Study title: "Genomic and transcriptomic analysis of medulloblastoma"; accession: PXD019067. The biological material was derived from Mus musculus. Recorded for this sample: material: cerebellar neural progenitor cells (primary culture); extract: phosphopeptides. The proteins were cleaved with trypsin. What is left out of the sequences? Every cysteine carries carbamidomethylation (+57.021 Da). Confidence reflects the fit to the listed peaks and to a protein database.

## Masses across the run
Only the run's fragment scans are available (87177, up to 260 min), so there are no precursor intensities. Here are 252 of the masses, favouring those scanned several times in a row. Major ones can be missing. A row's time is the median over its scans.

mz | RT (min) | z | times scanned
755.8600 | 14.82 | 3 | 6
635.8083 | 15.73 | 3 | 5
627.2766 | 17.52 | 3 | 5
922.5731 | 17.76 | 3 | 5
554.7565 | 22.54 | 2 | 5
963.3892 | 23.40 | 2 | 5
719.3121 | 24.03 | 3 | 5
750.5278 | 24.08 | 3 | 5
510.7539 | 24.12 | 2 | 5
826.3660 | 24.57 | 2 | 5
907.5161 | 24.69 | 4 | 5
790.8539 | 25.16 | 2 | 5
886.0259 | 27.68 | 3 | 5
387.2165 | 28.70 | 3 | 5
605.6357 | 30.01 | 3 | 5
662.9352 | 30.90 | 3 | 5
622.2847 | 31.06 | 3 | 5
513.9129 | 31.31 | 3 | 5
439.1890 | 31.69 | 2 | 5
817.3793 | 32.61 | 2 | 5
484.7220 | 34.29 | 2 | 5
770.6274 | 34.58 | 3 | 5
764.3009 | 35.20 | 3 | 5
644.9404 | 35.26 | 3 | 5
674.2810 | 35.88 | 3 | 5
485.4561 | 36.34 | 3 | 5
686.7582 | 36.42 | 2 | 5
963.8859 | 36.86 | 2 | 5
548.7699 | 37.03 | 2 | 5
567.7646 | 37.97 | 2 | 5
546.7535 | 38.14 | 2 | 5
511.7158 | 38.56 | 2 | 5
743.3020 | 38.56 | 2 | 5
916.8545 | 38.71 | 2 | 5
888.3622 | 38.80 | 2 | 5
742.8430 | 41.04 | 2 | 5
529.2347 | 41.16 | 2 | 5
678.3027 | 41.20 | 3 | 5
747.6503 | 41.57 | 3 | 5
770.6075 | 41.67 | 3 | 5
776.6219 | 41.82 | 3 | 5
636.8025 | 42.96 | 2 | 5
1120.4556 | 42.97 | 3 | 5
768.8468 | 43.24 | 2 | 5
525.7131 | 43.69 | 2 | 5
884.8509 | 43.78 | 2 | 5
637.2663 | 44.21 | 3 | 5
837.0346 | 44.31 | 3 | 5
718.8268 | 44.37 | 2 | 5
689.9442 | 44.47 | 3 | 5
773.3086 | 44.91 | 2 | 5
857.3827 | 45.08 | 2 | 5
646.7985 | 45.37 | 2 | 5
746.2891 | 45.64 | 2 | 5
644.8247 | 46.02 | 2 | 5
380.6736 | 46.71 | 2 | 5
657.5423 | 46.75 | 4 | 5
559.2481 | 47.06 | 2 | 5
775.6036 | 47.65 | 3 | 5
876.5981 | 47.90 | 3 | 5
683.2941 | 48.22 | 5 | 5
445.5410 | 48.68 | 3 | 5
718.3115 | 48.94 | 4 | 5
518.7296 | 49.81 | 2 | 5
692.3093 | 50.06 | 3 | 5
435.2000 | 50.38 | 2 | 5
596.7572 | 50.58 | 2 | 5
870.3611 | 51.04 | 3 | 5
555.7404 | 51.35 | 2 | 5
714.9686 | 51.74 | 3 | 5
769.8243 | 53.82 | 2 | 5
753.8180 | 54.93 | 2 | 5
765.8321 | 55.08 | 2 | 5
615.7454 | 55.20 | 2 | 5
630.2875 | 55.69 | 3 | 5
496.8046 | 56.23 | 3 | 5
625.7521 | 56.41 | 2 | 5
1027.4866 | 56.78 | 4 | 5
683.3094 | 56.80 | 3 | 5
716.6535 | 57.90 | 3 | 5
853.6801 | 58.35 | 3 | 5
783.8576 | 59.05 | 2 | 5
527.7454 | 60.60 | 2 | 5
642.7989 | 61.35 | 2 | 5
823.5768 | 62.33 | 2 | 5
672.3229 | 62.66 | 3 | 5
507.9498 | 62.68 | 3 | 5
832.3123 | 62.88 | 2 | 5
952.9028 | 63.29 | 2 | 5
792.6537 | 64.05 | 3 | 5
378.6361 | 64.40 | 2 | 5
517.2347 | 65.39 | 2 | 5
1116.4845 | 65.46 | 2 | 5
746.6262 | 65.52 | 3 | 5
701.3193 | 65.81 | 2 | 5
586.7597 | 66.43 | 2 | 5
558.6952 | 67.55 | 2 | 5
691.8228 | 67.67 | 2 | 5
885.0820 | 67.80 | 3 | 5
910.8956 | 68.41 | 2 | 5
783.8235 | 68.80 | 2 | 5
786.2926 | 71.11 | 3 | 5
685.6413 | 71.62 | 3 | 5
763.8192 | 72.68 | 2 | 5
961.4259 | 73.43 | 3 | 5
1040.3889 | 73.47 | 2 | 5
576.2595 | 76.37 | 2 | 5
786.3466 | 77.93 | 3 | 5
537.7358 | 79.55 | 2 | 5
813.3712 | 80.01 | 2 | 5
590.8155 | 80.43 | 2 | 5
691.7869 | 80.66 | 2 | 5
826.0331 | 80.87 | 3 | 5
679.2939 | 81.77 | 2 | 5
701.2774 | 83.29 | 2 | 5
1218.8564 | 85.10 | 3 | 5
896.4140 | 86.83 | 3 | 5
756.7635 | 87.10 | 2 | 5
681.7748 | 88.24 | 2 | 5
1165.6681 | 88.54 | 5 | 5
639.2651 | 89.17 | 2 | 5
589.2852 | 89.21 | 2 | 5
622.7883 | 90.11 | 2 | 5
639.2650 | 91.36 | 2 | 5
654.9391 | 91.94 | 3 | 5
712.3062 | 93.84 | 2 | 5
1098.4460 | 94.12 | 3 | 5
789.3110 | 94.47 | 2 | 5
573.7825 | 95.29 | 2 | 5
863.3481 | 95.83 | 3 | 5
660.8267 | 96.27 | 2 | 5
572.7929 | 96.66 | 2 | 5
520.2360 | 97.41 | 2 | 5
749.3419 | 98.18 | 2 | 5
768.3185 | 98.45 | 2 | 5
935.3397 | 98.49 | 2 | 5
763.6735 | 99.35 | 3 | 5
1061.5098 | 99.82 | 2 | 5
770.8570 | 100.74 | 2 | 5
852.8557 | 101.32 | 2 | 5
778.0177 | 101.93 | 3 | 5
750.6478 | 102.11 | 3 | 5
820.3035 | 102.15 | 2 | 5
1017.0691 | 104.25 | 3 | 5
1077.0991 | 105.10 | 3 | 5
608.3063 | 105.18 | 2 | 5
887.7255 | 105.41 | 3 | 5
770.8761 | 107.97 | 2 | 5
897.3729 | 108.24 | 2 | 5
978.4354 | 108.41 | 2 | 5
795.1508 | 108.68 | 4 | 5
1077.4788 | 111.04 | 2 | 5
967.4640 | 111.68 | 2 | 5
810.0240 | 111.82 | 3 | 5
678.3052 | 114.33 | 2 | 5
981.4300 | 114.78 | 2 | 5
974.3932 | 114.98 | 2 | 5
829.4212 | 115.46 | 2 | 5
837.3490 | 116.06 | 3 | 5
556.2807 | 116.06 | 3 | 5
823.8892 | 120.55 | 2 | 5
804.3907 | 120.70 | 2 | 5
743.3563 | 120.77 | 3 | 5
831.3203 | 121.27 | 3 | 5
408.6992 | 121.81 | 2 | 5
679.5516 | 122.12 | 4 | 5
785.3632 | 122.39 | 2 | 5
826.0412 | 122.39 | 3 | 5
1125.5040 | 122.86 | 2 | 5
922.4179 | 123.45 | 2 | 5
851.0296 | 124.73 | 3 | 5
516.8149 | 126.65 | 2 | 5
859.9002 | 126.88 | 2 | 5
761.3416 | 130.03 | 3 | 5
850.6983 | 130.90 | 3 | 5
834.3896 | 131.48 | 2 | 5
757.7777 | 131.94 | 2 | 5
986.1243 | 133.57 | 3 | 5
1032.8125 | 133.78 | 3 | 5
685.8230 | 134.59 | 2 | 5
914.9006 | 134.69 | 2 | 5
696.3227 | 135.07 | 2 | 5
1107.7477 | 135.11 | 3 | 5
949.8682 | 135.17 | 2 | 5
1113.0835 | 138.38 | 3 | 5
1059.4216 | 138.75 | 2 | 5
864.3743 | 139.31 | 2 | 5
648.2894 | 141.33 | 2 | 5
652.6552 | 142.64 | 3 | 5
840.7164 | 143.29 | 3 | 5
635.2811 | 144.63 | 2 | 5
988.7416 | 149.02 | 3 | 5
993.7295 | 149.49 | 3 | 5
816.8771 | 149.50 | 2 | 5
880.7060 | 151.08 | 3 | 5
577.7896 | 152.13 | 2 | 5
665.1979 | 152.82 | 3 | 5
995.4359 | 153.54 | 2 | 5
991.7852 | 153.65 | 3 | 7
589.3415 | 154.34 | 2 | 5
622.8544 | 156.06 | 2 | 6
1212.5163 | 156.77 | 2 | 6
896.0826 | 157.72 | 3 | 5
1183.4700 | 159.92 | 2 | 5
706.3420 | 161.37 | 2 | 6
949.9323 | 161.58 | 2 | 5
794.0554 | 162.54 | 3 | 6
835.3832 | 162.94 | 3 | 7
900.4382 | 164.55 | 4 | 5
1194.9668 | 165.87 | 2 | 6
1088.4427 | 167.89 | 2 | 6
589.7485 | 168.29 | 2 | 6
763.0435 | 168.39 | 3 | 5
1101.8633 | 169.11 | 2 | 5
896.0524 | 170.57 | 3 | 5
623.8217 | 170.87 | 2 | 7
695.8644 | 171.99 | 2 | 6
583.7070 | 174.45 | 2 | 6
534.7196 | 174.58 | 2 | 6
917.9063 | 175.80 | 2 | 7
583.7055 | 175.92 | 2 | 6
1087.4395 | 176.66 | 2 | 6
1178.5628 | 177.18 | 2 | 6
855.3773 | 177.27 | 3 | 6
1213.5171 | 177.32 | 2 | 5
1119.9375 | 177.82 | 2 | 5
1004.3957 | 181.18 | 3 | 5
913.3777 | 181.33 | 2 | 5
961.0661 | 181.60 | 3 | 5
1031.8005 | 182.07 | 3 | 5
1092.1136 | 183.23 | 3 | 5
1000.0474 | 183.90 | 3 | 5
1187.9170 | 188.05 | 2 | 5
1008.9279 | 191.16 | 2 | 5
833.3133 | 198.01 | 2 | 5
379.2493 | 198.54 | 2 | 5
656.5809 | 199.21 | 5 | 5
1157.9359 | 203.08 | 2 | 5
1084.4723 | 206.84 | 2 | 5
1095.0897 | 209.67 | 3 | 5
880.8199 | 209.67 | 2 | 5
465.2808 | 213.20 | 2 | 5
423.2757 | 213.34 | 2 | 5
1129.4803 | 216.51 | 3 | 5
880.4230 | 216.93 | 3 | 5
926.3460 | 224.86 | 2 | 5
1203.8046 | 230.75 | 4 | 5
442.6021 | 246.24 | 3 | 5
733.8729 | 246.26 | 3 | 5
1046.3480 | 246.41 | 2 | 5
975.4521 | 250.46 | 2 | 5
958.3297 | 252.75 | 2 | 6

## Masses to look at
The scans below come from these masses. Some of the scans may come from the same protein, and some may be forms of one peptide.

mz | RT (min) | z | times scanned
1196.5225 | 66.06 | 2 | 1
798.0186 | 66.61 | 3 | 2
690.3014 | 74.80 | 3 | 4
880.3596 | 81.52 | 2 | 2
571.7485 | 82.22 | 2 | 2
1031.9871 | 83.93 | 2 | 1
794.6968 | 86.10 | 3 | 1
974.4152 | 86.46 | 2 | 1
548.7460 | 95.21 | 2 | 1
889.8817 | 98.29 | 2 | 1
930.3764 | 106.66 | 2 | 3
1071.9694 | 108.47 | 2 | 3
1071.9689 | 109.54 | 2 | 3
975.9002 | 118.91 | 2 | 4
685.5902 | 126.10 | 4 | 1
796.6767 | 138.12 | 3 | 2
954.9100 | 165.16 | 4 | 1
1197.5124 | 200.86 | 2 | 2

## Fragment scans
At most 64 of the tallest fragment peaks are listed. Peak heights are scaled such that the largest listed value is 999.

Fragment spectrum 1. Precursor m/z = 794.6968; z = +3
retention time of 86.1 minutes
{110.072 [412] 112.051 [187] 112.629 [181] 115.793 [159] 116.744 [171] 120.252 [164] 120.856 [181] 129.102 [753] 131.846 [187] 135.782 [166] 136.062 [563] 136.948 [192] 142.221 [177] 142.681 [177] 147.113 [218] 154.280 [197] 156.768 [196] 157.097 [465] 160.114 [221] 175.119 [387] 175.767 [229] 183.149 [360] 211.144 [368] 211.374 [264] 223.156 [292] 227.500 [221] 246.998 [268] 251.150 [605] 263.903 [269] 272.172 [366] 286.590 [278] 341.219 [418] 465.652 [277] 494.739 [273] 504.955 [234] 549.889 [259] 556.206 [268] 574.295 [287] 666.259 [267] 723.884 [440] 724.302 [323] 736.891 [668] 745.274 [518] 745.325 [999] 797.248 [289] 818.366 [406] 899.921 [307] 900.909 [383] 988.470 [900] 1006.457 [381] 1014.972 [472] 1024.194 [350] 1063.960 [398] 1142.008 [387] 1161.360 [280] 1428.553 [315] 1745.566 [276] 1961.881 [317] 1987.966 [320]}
Identified fragments: 147.113: y1 +K | 988.470: y9 | 494.739: y9(2+) | 1006.457: y17(2+) | 1063.960: y18(2+) +D | 1142.008: y20(2+) +GV | 157.097: b2 +VG | 900.909: y16-H3PO4(2+) | 1014.972: y18-H3PO4(2+) | 129.102: a2
Candidates: {"VGVDLDES(ph)LKEEPSSQQEANK": "90%"}
Source protein: Sodium/hydrogen exchanger 9 (Slc9a9, Q8BZ00)

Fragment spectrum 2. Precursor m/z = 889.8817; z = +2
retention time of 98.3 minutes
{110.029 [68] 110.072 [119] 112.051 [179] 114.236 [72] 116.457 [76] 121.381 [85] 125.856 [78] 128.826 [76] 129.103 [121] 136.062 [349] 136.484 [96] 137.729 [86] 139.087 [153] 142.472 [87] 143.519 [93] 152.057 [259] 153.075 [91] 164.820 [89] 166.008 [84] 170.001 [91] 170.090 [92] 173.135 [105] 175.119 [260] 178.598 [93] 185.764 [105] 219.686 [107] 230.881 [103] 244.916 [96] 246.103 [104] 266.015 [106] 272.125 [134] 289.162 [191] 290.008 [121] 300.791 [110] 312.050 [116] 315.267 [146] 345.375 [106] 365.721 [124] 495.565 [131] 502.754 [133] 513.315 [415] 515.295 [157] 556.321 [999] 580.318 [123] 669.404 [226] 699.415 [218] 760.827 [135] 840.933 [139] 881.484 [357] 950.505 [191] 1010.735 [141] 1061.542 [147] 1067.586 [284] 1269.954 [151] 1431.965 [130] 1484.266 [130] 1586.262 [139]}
Identified fragments: 175.119: y1 +R | 289.162: y2 +N | 556.321: y5 +PGI | 669.404: y6 +L | 881.484: y8 +PD | 760.827: y13(2+) | 950.505: y9-H3PO4 | 272.125: int(SPS)
Candidates: {"GNSPSCQS(ph)PDLPGINR": "90%"}
Source protein: Zinc finger protein 106 (Znf106, O88466)

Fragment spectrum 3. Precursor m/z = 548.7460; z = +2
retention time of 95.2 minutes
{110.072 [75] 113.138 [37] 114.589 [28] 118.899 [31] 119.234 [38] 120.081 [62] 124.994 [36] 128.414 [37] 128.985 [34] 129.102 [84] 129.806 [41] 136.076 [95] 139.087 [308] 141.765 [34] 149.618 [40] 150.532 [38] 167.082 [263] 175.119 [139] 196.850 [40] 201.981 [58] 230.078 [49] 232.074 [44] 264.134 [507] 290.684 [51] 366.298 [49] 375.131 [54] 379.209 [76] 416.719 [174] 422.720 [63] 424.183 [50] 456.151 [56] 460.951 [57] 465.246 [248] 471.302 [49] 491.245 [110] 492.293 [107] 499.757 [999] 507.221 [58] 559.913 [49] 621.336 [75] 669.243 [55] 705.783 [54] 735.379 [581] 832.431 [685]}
Identified fragments: 175.119: y1 +R | 379.209: y3 +GF | 492.293: y4 +L | 621.336: y5 +E | 735.379: y6 +N | 832.431: y7 +P | 416.719: y7(2+) | 465.246: y8(2+) +P | 167.082: b2-H3PO4 | 264.134: b3-H3PO4 | 507.221: b5-H3PO4 | 499.757: prec-H3PO4(2+) | 120.081: immonium F
Candidates: {"S(ph)PPNELGFR": "99%"}
Source protein: Histone-lysine N-methyltransferase SETD2 (Setd2, E9Q5F9)

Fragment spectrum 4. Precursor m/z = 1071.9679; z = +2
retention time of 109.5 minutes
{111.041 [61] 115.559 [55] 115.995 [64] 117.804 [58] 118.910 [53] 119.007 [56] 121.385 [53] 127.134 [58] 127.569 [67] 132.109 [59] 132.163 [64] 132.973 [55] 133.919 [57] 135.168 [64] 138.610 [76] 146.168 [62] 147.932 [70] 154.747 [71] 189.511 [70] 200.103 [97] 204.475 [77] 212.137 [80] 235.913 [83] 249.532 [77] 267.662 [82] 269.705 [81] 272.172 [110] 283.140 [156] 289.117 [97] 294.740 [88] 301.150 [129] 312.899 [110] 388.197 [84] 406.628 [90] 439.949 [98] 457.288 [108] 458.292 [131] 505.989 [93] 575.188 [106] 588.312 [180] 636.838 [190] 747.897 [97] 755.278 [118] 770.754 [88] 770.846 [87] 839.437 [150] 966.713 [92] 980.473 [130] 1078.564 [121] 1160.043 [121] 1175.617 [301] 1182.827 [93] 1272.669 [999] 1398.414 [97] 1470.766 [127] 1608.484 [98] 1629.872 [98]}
Identified fragments: 272.172: y2 +PR | 839.437: y8 | 1078.564: y11 +PAA | 1175.617: y12 +P | 588.312: y12(2+) | 1272.669: y13 +P | 636.838: y13(2+) | 1470.766: y15 +PT | 575.188: b6-H3PO4
Candidates: {"GPS(ph)PSS(ph)PTPPPAAAPAEQAPR": "60%", "GPSPS(ph)S(ph)PTPPPAAAPAEQAPR": "20%", "GPS(ph)PS(ph)SPTPPPAAAPAEQAPR": "10%"}
The fragments leave the site open.
Source protein: Glucocorticoid-induced transcript 1 protein (Glcci1, Q8K3I9)

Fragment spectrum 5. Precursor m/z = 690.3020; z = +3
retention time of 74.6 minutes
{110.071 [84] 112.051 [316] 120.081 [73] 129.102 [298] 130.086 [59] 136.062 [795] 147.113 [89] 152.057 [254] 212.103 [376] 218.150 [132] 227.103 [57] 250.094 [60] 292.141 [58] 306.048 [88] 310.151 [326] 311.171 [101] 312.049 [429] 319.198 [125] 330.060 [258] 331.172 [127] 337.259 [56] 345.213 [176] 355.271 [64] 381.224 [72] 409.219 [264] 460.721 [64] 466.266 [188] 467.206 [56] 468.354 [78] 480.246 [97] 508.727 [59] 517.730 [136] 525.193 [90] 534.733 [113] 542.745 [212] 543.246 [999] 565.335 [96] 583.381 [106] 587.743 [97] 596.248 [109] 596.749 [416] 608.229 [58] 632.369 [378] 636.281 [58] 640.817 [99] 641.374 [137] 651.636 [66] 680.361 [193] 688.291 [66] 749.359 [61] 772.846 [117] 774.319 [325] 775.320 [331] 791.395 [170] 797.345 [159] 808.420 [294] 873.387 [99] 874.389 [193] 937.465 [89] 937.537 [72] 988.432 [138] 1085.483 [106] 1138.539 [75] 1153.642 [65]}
Identified fragments: 147.113: y1 +K | 218.150: y2 +A | 319.198: y3 +T | 466.266: y4 +F | 565.335: y5 +V | 680.361: y6 +D | 808.420: y7 +Q | 937.465: y8 +E | 310.151: b3 +ATH | 409.219: b4 +V | 749.359: b7 +PEN | 129.102: y1-H2O | 130.086: y1-NH3 | 791.395: y7-NH3 | 460.721: y8-NH3(2+) | 292.141: b3-H2O | 467.206: b9-H3PO4(2+) | 517.730: b10-H3PO4(2+) | 381.224: a4 | 110.071: immonium H | 120.081: immonium F
Candidates: {"ATHVPENS(ph)DTEQDVFTAK": "95%"}
Source protein: Zinc finger protein 106 (Znf106, O88466)

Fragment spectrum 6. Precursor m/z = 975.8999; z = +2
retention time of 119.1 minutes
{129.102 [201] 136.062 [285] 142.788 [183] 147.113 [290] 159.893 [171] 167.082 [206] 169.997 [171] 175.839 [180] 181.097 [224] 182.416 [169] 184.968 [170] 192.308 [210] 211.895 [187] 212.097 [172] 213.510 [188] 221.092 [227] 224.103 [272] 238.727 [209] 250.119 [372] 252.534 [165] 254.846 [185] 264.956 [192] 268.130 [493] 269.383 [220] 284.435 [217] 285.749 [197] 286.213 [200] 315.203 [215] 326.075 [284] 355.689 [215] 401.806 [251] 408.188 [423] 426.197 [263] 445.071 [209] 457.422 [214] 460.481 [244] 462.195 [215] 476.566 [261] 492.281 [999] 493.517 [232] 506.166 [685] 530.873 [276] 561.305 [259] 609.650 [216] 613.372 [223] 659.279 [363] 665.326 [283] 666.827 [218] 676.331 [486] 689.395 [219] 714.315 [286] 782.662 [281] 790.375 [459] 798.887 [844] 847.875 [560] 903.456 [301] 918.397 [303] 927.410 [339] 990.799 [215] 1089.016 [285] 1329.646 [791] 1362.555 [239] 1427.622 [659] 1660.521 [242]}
Identified fragments: 147.113: y1 +K | 492.281: y4 +PTF | 659.279: y5 +S(ph) | 1427.622: y12 | 714.315: y12(2+) | 326.075: b3 +TGS(ph) | 129.102: y1-H2O | 561.305: y5-H3PO4 | 676.331: y6-H3PO4 | 790.375: y7-H3PO4 | 903.456: y8-H3PO4 | 1329.646: y12-H3PO4 | 665.326: y12-H3PO4(2+) | 847.875: y15-H3PO4(2+) | 426.197: b5-H3PO4 | 506.166: b5-H2O
Candidates: {"TGS(ph)PTPSNQLNDS(ph)PTFK": "95%"}
Source protein: Histone-lysine N-methyltransferase SETD2 (Setd2, E9Q5F9)

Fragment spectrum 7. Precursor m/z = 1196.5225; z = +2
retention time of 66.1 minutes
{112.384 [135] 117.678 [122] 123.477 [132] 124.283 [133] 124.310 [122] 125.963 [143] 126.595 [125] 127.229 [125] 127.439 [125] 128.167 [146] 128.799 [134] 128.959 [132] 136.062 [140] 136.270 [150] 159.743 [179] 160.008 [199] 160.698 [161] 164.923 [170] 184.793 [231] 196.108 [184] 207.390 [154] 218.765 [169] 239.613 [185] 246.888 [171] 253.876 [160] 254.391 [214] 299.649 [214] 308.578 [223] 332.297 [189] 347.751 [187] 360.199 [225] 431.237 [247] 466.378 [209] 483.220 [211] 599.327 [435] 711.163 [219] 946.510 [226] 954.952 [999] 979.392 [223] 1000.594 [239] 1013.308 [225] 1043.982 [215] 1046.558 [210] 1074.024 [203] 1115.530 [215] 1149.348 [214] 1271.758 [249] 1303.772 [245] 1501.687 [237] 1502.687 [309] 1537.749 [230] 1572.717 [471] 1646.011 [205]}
Identified fragments: 360.199: y4 | 431.237: y5 +A | 599.327: y7 +PA | 1501.687: y18 | 1572.717: y19 +A | 954.952: y23(2+) | 483.220: b6-H3PO4 | 1502.687: y18 M+1
Candidates: {"STAGS(ph)PPAAAGSGTGPAGSCAPAAGAGR": "50%", "S(ph)TAGSPPAAAGSGTGPAGSCAPAAGAGR": "35%", "ST(ph)AGSPPAAAGSGTGPAGSCAPAAGAGR": "5%"}
The fragments leave the site open.
Source protein: Glucocorticoid-induced transcript 1 protein (Glcci1, Q8K3I9)

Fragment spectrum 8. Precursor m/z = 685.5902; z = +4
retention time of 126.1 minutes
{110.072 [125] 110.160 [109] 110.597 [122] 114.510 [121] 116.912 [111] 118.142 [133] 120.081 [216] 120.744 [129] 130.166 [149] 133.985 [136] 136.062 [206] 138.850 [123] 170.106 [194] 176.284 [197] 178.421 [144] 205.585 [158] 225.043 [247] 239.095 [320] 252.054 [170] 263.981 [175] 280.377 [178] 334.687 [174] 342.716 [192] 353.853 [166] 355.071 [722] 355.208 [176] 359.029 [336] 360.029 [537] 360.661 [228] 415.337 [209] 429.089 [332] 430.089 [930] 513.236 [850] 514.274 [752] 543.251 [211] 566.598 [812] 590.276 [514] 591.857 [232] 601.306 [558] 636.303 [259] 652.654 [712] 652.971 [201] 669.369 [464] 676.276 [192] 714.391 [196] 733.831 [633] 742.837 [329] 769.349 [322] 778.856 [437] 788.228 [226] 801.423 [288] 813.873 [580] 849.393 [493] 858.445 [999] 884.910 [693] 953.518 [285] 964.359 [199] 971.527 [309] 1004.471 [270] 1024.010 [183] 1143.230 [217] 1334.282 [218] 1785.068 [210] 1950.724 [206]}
Identified fragments: 514.274: y6 | 601.306: y7 +S | 714.391: y8 +L | 801.423: y9 +S | 858.445: y10 +G | 971.527: y11 +L | 742.837: b15(2+) | 813.873: b17(2+) +AA | 849.393: b18(2+) +A | 566.598: b18(3+) | 884.910: b19(2+) +A | 590.276: b19(3+) | 953.518: y11-H2O | 733.831: b15-H2O(2+) | 769.349: b16-H2O(2+) | 1004.471: b22-H2O(2+) | 355.208: int(PTR) | 110.072: immonium H
Candidates: {"GSQHS(ph)PTRPAAAAATAAAALGSLSGPGGAR": "75%", "GS(ph)QHSPTRPAAAAATAAAALGSLSGPGGAR": "10%"}
The fragments leave the site open.
Source protein: a variant or close relative of Glucocorticoid-induced transcript 1 protein (Glcci1, Q8K3I9)

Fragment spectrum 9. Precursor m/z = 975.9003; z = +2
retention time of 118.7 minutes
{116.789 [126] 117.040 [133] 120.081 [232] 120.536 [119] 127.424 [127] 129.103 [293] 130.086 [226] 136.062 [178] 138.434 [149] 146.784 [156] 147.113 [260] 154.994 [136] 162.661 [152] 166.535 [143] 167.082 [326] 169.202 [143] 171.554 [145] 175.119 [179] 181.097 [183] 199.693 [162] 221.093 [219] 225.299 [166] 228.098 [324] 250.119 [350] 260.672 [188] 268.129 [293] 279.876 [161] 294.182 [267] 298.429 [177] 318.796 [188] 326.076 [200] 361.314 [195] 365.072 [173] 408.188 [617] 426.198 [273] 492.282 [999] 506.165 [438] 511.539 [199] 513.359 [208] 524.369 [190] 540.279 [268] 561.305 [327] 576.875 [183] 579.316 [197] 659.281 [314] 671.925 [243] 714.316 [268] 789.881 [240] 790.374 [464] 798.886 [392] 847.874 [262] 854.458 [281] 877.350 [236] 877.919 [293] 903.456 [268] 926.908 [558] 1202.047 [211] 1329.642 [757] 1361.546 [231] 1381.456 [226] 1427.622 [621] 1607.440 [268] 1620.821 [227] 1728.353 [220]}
The same precursor as scan 6 and at about the same time. Recurring here: scan 6's b3, y1, y4, y5, y12 and y12(2+).
Identified fragments: 147.113: y1 +K | 294.182: y2 +F | 492.282: y4 +PT | 659.281: y5 +S(ph) | 1427.622: y12 | 714.316: y12(2+) | 326.076: b3 +TGS(ph) | 129.103: y1-H2O | 130.086: y1-NH3 | 561.305: y5-H3PO4 | 790.374: y7-H3PO4 | 903.456: y8-H3PO4 | 1329.642: y12-H3PO4 | 847.874: y15-H3PO4(2+) | 228.098: b3-H3PO4 | 426.198: b5-H3PO4 | 506.165: b5-H2O | 1361.546: b13-H3PO4 | 926.908: prec-H3PO4(2+) | 540.279: int(PSNQL) | 120.081: immonium F
Candidates: {"TGS(ph)PTPSNQLNDS(ph)PTFK": "98%"}
Source protein: Histone-lysine N-methyltransferase SETD2 (Setd2, E9Q5F9)

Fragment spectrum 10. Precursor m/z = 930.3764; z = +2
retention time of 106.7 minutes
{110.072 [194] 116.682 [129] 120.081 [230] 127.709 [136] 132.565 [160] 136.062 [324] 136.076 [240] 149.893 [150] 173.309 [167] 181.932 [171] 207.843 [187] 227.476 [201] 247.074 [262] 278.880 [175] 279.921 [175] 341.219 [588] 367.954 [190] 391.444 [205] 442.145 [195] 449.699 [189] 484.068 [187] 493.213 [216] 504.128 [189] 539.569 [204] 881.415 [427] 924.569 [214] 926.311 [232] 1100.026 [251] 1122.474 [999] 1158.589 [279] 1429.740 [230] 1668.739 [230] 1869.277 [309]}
Identified fragments: 341.219: y3 +PPK | 1122.474: y10 | 247.074: b2 +MD | 120.081: immonium F
Candidates: {"MDAGDTFPATEESS(ph)PPK": "50%", "MDAGDTFPATEES(ph)SPPK": "5%"}
The fragments leave the site open.
Source protein: Histone-lysine N-methyltransferase SETD2 (Setd2, E9Q5F9), if the peptide is right

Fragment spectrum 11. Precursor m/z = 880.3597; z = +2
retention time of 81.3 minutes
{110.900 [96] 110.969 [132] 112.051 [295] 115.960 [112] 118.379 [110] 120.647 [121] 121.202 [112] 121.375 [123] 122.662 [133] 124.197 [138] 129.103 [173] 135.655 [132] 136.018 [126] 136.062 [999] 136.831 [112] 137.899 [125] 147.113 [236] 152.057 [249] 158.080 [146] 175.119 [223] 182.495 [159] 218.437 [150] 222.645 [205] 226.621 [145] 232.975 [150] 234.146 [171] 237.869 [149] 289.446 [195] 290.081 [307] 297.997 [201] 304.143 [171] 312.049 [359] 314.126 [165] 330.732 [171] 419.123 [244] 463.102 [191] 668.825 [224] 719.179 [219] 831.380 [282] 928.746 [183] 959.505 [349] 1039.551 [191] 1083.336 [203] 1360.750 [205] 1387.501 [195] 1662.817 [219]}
Identified fragments: 147.113: y1 +K | 234.146: y2 +S | 959.505: y9 | 290.081: b2 +CE | 419.123: b3 +E | 129.103: y1-H2O | 831.380: prec-H3PO4(2+)
Candidates: {"CEENTS(ph)PTLDAVESK": "80%", "CEENT(ph)SPTLDAVESK": "10%"}
The fragments leave the site open.
Source protein: Histone-lysine N-methyltransferase SETD2 (Setd2, E9Q5F9)

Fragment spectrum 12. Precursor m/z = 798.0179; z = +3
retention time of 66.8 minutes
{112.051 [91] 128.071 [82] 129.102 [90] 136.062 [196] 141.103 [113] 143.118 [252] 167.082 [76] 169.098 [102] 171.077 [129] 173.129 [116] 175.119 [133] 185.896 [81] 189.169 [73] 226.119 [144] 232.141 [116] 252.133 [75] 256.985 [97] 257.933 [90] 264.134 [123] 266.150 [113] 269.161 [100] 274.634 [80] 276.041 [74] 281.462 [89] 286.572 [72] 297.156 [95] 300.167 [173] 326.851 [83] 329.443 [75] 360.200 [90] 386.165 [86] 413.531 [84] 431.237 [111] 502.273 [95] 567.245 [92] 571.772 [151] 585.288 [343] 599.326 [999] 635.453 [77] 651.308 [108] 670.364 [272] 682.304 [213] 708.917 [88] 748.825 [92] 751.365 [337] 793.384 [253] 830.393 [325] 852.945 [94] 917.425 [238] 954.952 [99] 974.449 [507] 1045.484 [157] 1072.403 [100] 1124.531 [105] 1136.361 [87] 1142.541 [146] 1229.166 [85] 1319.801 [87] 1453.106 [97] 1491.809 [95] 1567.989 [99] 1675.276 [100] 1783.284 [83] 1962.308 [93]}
Identified fragments: 175.119: y1 +R | 232.141: y2 +G | 360.200: y4 +GA | 431.237: y5 +A | 502.273: y6 +A | 599.326: y7 +P | 300.167: y7(2+) | 670.364: y8 +A | 830.393: y9 +C | 917.425: y10 +S | 974.449: y11 +G | 1045.484: y12 +A | 1142.541: y13 +P | 571.772: y13(2+) | 954.952: y23(2+) | 1124.531: y13-H2O | 171.077: b2-H2O | 386.165: b5-H3PO4 | 651.308: b8-H3PO4 | 793.384: b10-H3PO4 | 141.103: int(PA-CO) | 169.098: int(PA) | 226.119: int(GPA) | 266.150: int(PPA) | 297.156: int(PAAG)
Candidates: {"STAGS(ph)PPAAAGSGTGPAGSCAPAAGAGR": "70%", "S(ph)TAGSPPAAAGSGTGPAGSCAPAAGAGR": "15%", "ST(ph)AGSPPAAAGSGTGPAGSCAPAAGAGR": "10%"}
The fragments leave the site open.
Source protein: Glucocorticoid-induced transcript 1 protein (Glcci1, Q8K3I9)

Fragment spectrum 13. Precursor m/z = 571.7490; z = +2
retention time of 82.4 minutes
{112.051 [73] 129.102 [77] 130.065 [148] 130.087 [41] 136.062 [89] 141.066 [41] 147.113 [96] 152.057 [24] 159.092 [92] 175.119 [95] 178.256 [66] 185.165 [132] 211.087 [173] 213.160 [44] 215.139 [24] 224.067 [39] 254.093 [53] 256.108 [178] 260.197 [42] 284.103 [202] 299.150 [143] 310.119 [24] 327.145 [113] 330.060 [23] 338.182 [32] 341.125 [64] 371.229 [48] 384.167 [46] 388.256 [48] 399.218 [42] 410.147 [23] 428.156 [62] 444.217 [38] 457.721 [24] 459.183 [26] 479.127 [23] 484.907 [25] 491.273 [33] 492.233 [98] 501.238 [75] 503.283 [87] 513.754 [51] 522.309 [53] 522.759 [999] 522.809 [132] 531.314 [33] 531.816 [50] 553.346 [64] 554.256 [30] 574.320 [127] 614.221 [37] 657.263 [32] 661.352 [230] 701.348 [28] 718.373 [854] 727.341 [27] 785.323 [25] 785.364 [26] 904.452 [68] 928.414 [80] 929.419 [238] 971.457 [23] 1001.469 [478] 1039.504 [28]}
Identified fragments: 147.113: y1 +K | 260.197: y2 +L | 388.256: y3 +Q | 503.283: y4 +D | 574.320: y5 +A | 661.352: y6 +S | 718.373: y7 +G | 904.452: y8 +W | 129.102: y1-H2O | 130.087: y1-NH3 | 371.229: y3-NH3 | 701.348: y7-NH3 | 444.217: y8-NH3(2+) | 141.066: b2-H3PO4 | 327.145: b3-H3PO4 | 384.167: b4-H3PO4 | 657.263: b7-H3PO4 | 785.323: b8-H3PO4 | 522.759: prec-H3PO4(2+) | 159.092: immonium W
Candidates: {"AS(ph)WGSADQLK": "99%"}
Source protein: Glucocorticoid-induced transcript 1 protein (Glcci1, Q8K3I9)

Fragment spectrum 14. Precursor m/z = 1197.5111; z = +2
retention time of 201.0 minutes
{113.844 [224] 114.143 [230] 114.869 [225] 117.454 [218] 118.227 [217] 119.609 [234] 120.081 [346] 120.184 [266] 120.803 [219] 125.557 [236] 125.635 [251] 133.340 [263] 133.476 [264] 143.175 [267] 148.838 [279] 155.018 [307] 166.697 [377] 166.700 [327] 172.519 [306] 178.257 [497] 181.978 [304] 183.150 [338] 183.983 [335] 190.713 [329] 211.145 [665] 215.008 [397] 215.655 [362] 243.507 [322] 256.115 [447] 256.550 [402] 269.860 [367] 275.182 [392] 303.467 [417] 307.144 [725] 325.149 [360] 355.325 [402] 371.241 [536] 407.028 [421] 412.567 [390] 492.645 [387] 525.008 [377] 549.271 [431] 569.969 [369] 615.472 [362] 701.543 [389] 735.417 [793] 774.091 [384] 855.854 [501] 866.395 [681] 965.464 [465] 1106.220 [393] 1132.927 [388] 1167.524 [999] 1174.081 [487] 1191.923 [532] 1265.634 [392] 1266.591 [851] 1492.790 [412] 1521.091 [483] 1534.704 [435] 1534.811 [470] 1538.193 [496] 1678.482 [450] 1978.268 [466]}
Identified fragments: 307.144: y2 +CK | 549.271: y4 +LE | 866.395: y7 +TSE | 965.464: y8 +V | 1167.524: y10 +SD | 1266.591: y11 +V
Candidates: {"IISENS(ph)MDSAVSDVTSELECK": "40%", "IISENSMDS(ph)AVSDVTSELECK": "30%", "IIS(ph)ENSMDSAVSDVTSELECK": "20%"}
The fragments leave the site open.
Source protein: Histone-lysine N-methyltransferase SETD2 (Setd2, E9Q5F9)

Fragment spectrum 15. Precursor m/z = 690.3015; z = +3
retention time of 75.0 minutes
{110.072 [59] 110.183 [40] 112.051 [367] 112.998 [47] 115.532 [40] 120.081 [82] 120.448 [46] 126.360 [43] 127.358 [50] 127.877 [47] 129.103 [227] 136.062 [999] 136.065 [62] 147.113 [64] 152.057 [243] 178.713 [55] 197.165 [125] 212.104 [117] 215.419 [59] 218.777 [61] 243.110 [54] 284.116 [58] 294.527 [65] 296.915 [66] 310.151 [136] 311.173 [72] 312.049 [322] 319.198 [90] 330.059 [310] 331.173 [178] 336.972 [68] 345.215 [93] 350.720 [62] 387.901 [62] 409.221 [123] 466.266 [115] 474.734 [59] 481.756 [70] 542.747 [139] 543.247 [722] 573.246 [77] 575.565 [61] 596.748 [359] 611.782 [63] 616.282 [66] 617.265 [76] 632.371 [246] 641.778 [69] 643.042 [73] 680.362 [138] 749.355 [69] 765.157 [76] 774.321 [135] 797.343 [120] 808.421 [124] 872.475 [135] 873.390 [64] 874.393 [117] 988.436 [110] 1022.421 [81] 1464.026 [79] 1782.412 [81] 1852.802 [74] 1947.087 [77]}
Same precursor as scan 5 and at about the same time. The peaks in common include scan 5's b3, b4, b7, y1, y3, y4, y6 and y7.
Identified fragments: 147.113: y1 +K | 319.198: y3 +TA | 466.266: y4 +F | 680.362: y6 +DV | 808.421: y7 +Q | 310.151: b3 +ATH | 409.221: b4 +V | 749.355: b7 +PEN | 129.103: y1-H2O | 611.782: y11-H3PO4(2+) | 110.072: immonium H | 120.081: immonium F
Candidates: {"ATHVPENS(ph)DTEQDVFTAK": "50%", "ATHVPENSDT(ph)EQDVFTAK": "40%"}
The fragments leave the site open.
Source protein: Zinc finger protein 106 (Znf106, O88466)

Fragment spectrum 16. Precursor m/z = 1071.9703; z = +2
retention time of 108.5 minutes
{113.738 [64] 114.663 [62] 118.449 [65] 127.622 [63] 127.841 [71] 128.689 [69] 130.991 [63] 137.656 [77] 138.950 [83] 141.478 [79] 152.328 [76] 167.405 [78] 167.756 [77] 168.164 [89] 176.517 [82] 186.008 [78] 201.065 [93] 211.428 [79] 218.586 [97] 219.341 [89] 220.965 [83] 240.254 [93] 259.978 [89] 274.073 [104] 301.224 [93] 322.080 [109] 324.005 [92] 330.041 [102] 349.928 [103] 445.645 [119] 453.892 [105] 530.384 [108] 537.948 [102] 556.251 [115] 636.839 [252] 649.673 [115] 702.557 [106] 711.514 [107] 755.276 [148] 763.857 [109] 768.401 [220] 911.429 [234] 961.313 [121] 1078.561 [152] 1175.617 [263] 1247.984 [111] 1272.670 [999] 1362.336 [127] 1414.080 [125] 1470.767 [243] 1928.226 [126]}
Identified fragments: 768.401: y7 | 1078.561: y11 | 1175.617: y12 +P | 1272.670: y13 +P | 636.839: y13(2+) | 1470.767: y15 +PT | 911.429: y18(2+) +PSS(ph) | 322.080: b3 +GPS(ph)
Candidates: {"GPS(ph)PSS(ph)PTPPPAAAPAEQAPR": "75%", "GPS(ph)PS(ph)SPTPPPAAAPAEQAPR": "15%"}
The fragments leave the site open.
Source protein: Glucocorticoid-induced transcript 1 protein (Glcci1, Q8K3I9)

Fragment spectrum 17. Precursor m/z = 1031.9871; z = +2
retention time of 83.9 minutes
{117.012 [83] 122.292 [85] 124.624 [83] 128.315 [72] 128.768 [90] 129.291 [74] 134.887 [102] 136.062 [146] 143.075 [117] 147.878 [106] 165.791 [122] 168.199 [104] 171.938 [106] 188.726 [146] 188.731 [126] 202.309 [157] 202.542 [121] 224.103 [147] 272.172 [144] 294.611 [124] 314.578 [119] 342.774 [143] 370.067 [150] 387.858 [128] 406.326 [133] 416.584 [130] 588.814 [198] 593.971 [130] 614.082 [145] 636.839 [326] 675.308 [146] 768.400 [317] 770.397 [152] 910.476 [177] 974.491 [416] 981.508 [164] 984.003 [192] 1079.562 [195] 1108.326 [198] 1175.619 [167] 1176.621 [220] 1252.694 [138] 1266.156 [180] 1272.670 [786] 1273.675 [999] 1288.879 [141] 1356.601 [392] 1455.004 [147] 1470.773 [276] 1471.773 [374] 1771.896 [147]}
Identified fragments: 272.172: y2 +PR | 768.400: y7 | 910.476: y9 +AA | 981.508: y10 +A | 1175.619: y12 +PP | 1272.670: y13 +P | 636.839: y13(2+) | 1470.773: y15 +PT | 770.397: y16-H3PO4(2+) | 224.103: b3-H2O | 1176.621: y12 M+1 | 1273.675: y13 M+1 | 1471.773: y15 M+1
Candidates: {"GPSPSS(ph)PTPPPAAAPAEQAPR": "70%", "GPS(ph)PSSPTPPPAAAPAEQAPR": "15%"}
The fragments leave the site open.
Source protein: Glucocorticoid-induced transcript 1 protein (Glcci1, Q8K3I9)

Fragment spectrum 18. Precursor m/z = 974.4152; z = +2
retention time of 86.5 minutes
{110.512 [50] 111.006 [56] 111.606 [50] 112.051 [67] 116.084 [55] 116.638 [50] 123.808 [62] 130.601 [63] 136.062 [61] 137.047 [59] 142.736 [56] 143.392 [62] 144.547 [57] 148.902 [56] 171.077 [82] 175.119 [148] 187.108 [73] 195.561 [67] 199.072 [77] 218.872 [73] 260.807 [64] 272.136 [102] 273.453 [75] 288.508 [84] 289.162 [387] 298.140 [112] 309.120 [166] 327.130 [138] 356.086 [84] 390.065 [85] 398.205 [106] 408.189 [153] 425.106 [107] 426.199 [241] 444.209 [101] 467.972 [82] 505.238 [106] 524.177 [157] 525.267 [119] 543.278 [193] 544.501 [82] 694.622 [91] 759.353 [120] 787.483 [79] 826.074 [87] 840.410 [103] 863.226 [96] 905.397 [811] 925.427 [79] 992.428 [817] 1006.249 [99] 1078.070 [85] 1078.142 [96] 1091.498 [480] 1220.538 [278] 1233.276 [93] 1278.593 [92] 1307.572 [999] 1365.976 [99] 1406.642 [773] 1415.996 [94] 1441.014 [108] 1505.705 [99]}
Identified fragments: 175.119: y1 +R | 289.162: y2 +N | 505.238: y4 +TD | 905.397: y8 | 992.428: y9 +S | 1091.498: y10 +V | 1220.538: y11 +E | 1307.572: y12 +S | 1406.642: y13 +V | 1505.705: y14 +V | 356.086: b3 +S(ph)ST | 272.136: y2-NH3 | 425.106: b4-H2O | 444.209: b5-H3PO4 | 524.177: b5-H2O | 543.278: b6-H3PO4 | 759.353: b8-H3PO4 | 925.427: prec-H3PO4(2+) | 187.108: int(SV)
Candidates: {"S(ph)STSVVSEVSPSSETDNR": "55%", "SS(ph)TSVVSEVSPSSETDNR": "30%", "SST(ph)SVVSEVSPSSETDNR": "10%"}
The fragments leave the site open.
Source protein: Golgin subfamily A member 3 (Golga3, P55937)

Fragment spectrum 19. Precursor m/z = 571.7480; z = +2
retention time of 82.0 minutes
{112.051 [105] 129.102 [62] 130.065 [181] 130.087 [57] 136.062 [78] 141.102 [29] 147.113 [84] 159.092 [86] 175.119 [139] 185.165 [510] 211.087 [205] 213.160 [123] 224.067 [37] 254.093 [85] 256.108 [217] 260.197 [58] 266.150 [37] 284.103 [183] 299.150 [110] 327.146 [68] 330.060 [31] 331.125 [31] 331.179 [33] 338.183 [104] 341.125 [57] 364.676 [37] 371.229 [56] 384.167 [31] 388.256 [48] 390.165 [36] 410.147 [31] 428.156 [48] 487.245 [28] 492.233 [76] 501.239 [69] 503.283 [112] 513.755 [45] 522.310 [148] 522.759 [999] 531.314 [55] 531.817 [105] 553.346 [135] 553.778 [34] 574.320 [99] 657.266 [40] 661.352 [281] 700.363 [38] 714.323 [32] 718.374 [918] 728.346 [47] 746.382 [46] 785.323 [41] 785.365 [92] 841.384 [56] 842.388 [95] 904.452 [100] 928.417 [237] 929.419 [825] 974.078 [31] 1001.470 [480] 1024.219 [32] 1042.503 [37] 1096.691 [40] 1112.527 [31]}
The same precursor as scan 13 and at about the same time. Shared peaks include that scan's y1, y2, y3, y4, y5, y6, y7 and y8.
Identified fragments: 147.113: y1 +K | 260.197: y2 +L | 388.256: y3 +Q | 503.283: y4 +D | 574.320: y5 +A | 661.352: y6 +S | 331.179: y6(2+) | 718.374: y7 +G | 904.452: y8 +W | 129.102: y1-H2O | 130.087: y1-NH3 | 371.229: y3-NH3 | 700.363: y7-H2O | 487.245: y9-H3PO4(2+) | 327.146: b3-H3PO4 | 384.167: b4-H3PO4 | 657.266: b7-H3PO4 | 785.323: b8-H3PO4 | 522.759: prec-H3PO4(2+) | 331.125: int(GSAD) | 159.092: immonium W
Candidates: {"AS(ph)WGSADQLK": "99%"}
Source protein: Glucocorticoid-induced transcript 1 protein (Glcci1, Q8K3I9)

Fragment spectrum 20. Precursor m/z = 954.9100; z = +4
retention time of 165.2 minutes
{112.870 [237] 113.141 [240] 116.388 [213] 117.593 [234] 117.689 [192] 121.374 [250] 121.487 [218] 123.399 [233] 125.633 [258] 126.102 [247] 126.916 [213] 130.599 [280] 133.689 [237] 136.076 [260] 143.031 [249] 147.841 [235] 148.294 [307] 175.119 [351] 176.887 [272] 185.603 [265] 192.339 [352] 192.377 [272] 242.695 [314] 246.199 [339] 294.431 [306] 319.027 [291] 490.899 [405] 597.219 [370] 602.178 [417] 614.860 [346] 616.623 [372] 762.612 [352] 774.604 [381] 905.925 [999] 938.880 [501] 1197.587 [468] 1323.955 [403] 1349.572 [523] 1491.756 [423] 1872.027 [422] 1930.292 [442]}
Identified fragments: nothing assigned
Candidates: no peptide assigned

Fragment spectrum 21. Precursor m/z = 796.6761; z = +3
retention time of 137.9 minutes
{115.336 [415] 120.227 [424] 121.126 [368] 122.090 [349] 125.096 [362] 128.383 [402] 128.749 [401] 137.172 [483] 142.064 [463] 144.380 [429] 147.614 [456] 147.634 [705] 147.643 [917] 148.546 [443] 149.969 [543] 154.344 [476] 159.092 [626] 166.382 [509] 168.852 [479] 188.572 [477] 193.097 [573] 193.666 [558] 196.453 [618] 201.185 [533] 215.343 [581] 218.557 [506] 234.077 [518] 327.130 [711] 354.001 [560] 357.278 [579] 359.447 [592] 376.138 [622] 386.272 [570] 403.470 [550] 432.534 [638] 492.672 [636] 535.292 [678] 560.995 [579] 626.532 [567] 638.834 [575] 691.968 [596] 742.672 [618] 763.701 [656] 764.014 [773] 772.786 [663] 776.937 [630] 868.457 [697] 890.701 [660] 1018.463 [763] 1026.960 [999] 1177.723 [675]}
Identified fragments: nothing assigned
Candidates: unassigned

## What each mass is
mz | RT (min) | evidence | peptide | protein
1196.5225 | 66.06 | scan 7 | STAGS(ph)PPAAAGSGTGPAGSCAPAAGAGR (site uncertain) | Glcci1
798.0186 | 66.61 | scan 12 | STAGS(ph)PPAAAGSGTGPAGSCAPAAGAGR (site uncertain) | Glcci1
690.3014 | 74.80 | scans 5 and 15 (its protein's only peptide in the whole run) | ATHVPENS(ph)DTEQDVFTAK | Znf106 (rests on one peptide)
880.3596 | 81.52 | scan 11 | CEENTS(ph)PTLDAVESK (site uncertain) | Setd2
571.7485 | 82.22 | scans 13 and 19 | AS(ph)WGSADQLK | Glcci1
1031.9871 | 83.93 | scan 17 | GPSPSS(ph)PTPPPAAAPAEQAPR (site uncertain) | Glcci1
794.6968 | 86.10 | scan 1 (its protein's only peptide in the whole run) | VGVDLDES(ph)LKEEPSSQQEANK | Slc9a9 (rests on one peptide)
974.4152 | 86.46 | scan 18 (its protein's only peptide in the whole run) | S(ph)STSVVSEVSPSSETDNR (site uncertain) | Golga3 (rests on one peptide)
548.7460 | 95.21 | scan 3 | S(ph)PPNELGFR | Setd2
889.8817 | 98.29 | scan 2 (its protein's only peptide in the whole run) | GNSPSCQS(ph)PDLPGINR | Znf106 (rests on one peptide)
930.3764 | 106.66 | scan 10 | MDAGDTFPATEESS(ph)PPK (only a guess) | Setd2, if the peptide is right
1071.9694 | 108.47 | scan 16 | GPS(ph)PSS(ph)PTPPPAAAPAEQAPR (site uncertain) | Glcci1
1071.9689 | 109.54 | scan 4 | GPS(ph)PSS(ph)PTPPPAAAPAEQAPR (site uncertain) | Glcci1
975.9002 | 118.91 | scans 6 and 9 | TGS(ph)PTPSNQLNDS(ph)PTFK | Setd2
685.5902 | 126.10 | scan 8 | GSQHS(ph)PTRPAAAAATAAAALGSLSGPGGAR (site uncertain) | a variant or close relative of Glcci1
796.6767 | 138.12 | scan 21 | unknown | -
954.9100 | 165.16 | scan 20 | unknown | -
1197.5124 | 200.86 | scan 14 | IISENS(ph)MDSAVSDVTSELECK (site uncertain) | Setd2

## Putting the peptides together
- Scans 2, 5 and 15: 2 peptides of Zinc finger protein 106 (Znf106, O88466). These scans cover residues 1289-1304 and 1374-1391 of its 1888 residues.
- Scans 3, 6, 9, 11 and 14: 4 peptides of Histone-lysine N-methyltransferase SETD2 (Setd2, E9Q5F9). These scans cover residues 532-540, 612-628, 885-899 and 1857-1877 of its 2537 residues. Scan 10 may belong here too.
- Scans 4, 7, 8, 12, 13, 16, 17 and 19: 4 peptides of Glucocorticoid-induced transcript 1 protein (Glcci1, Q8K3I9) or of its close relatives.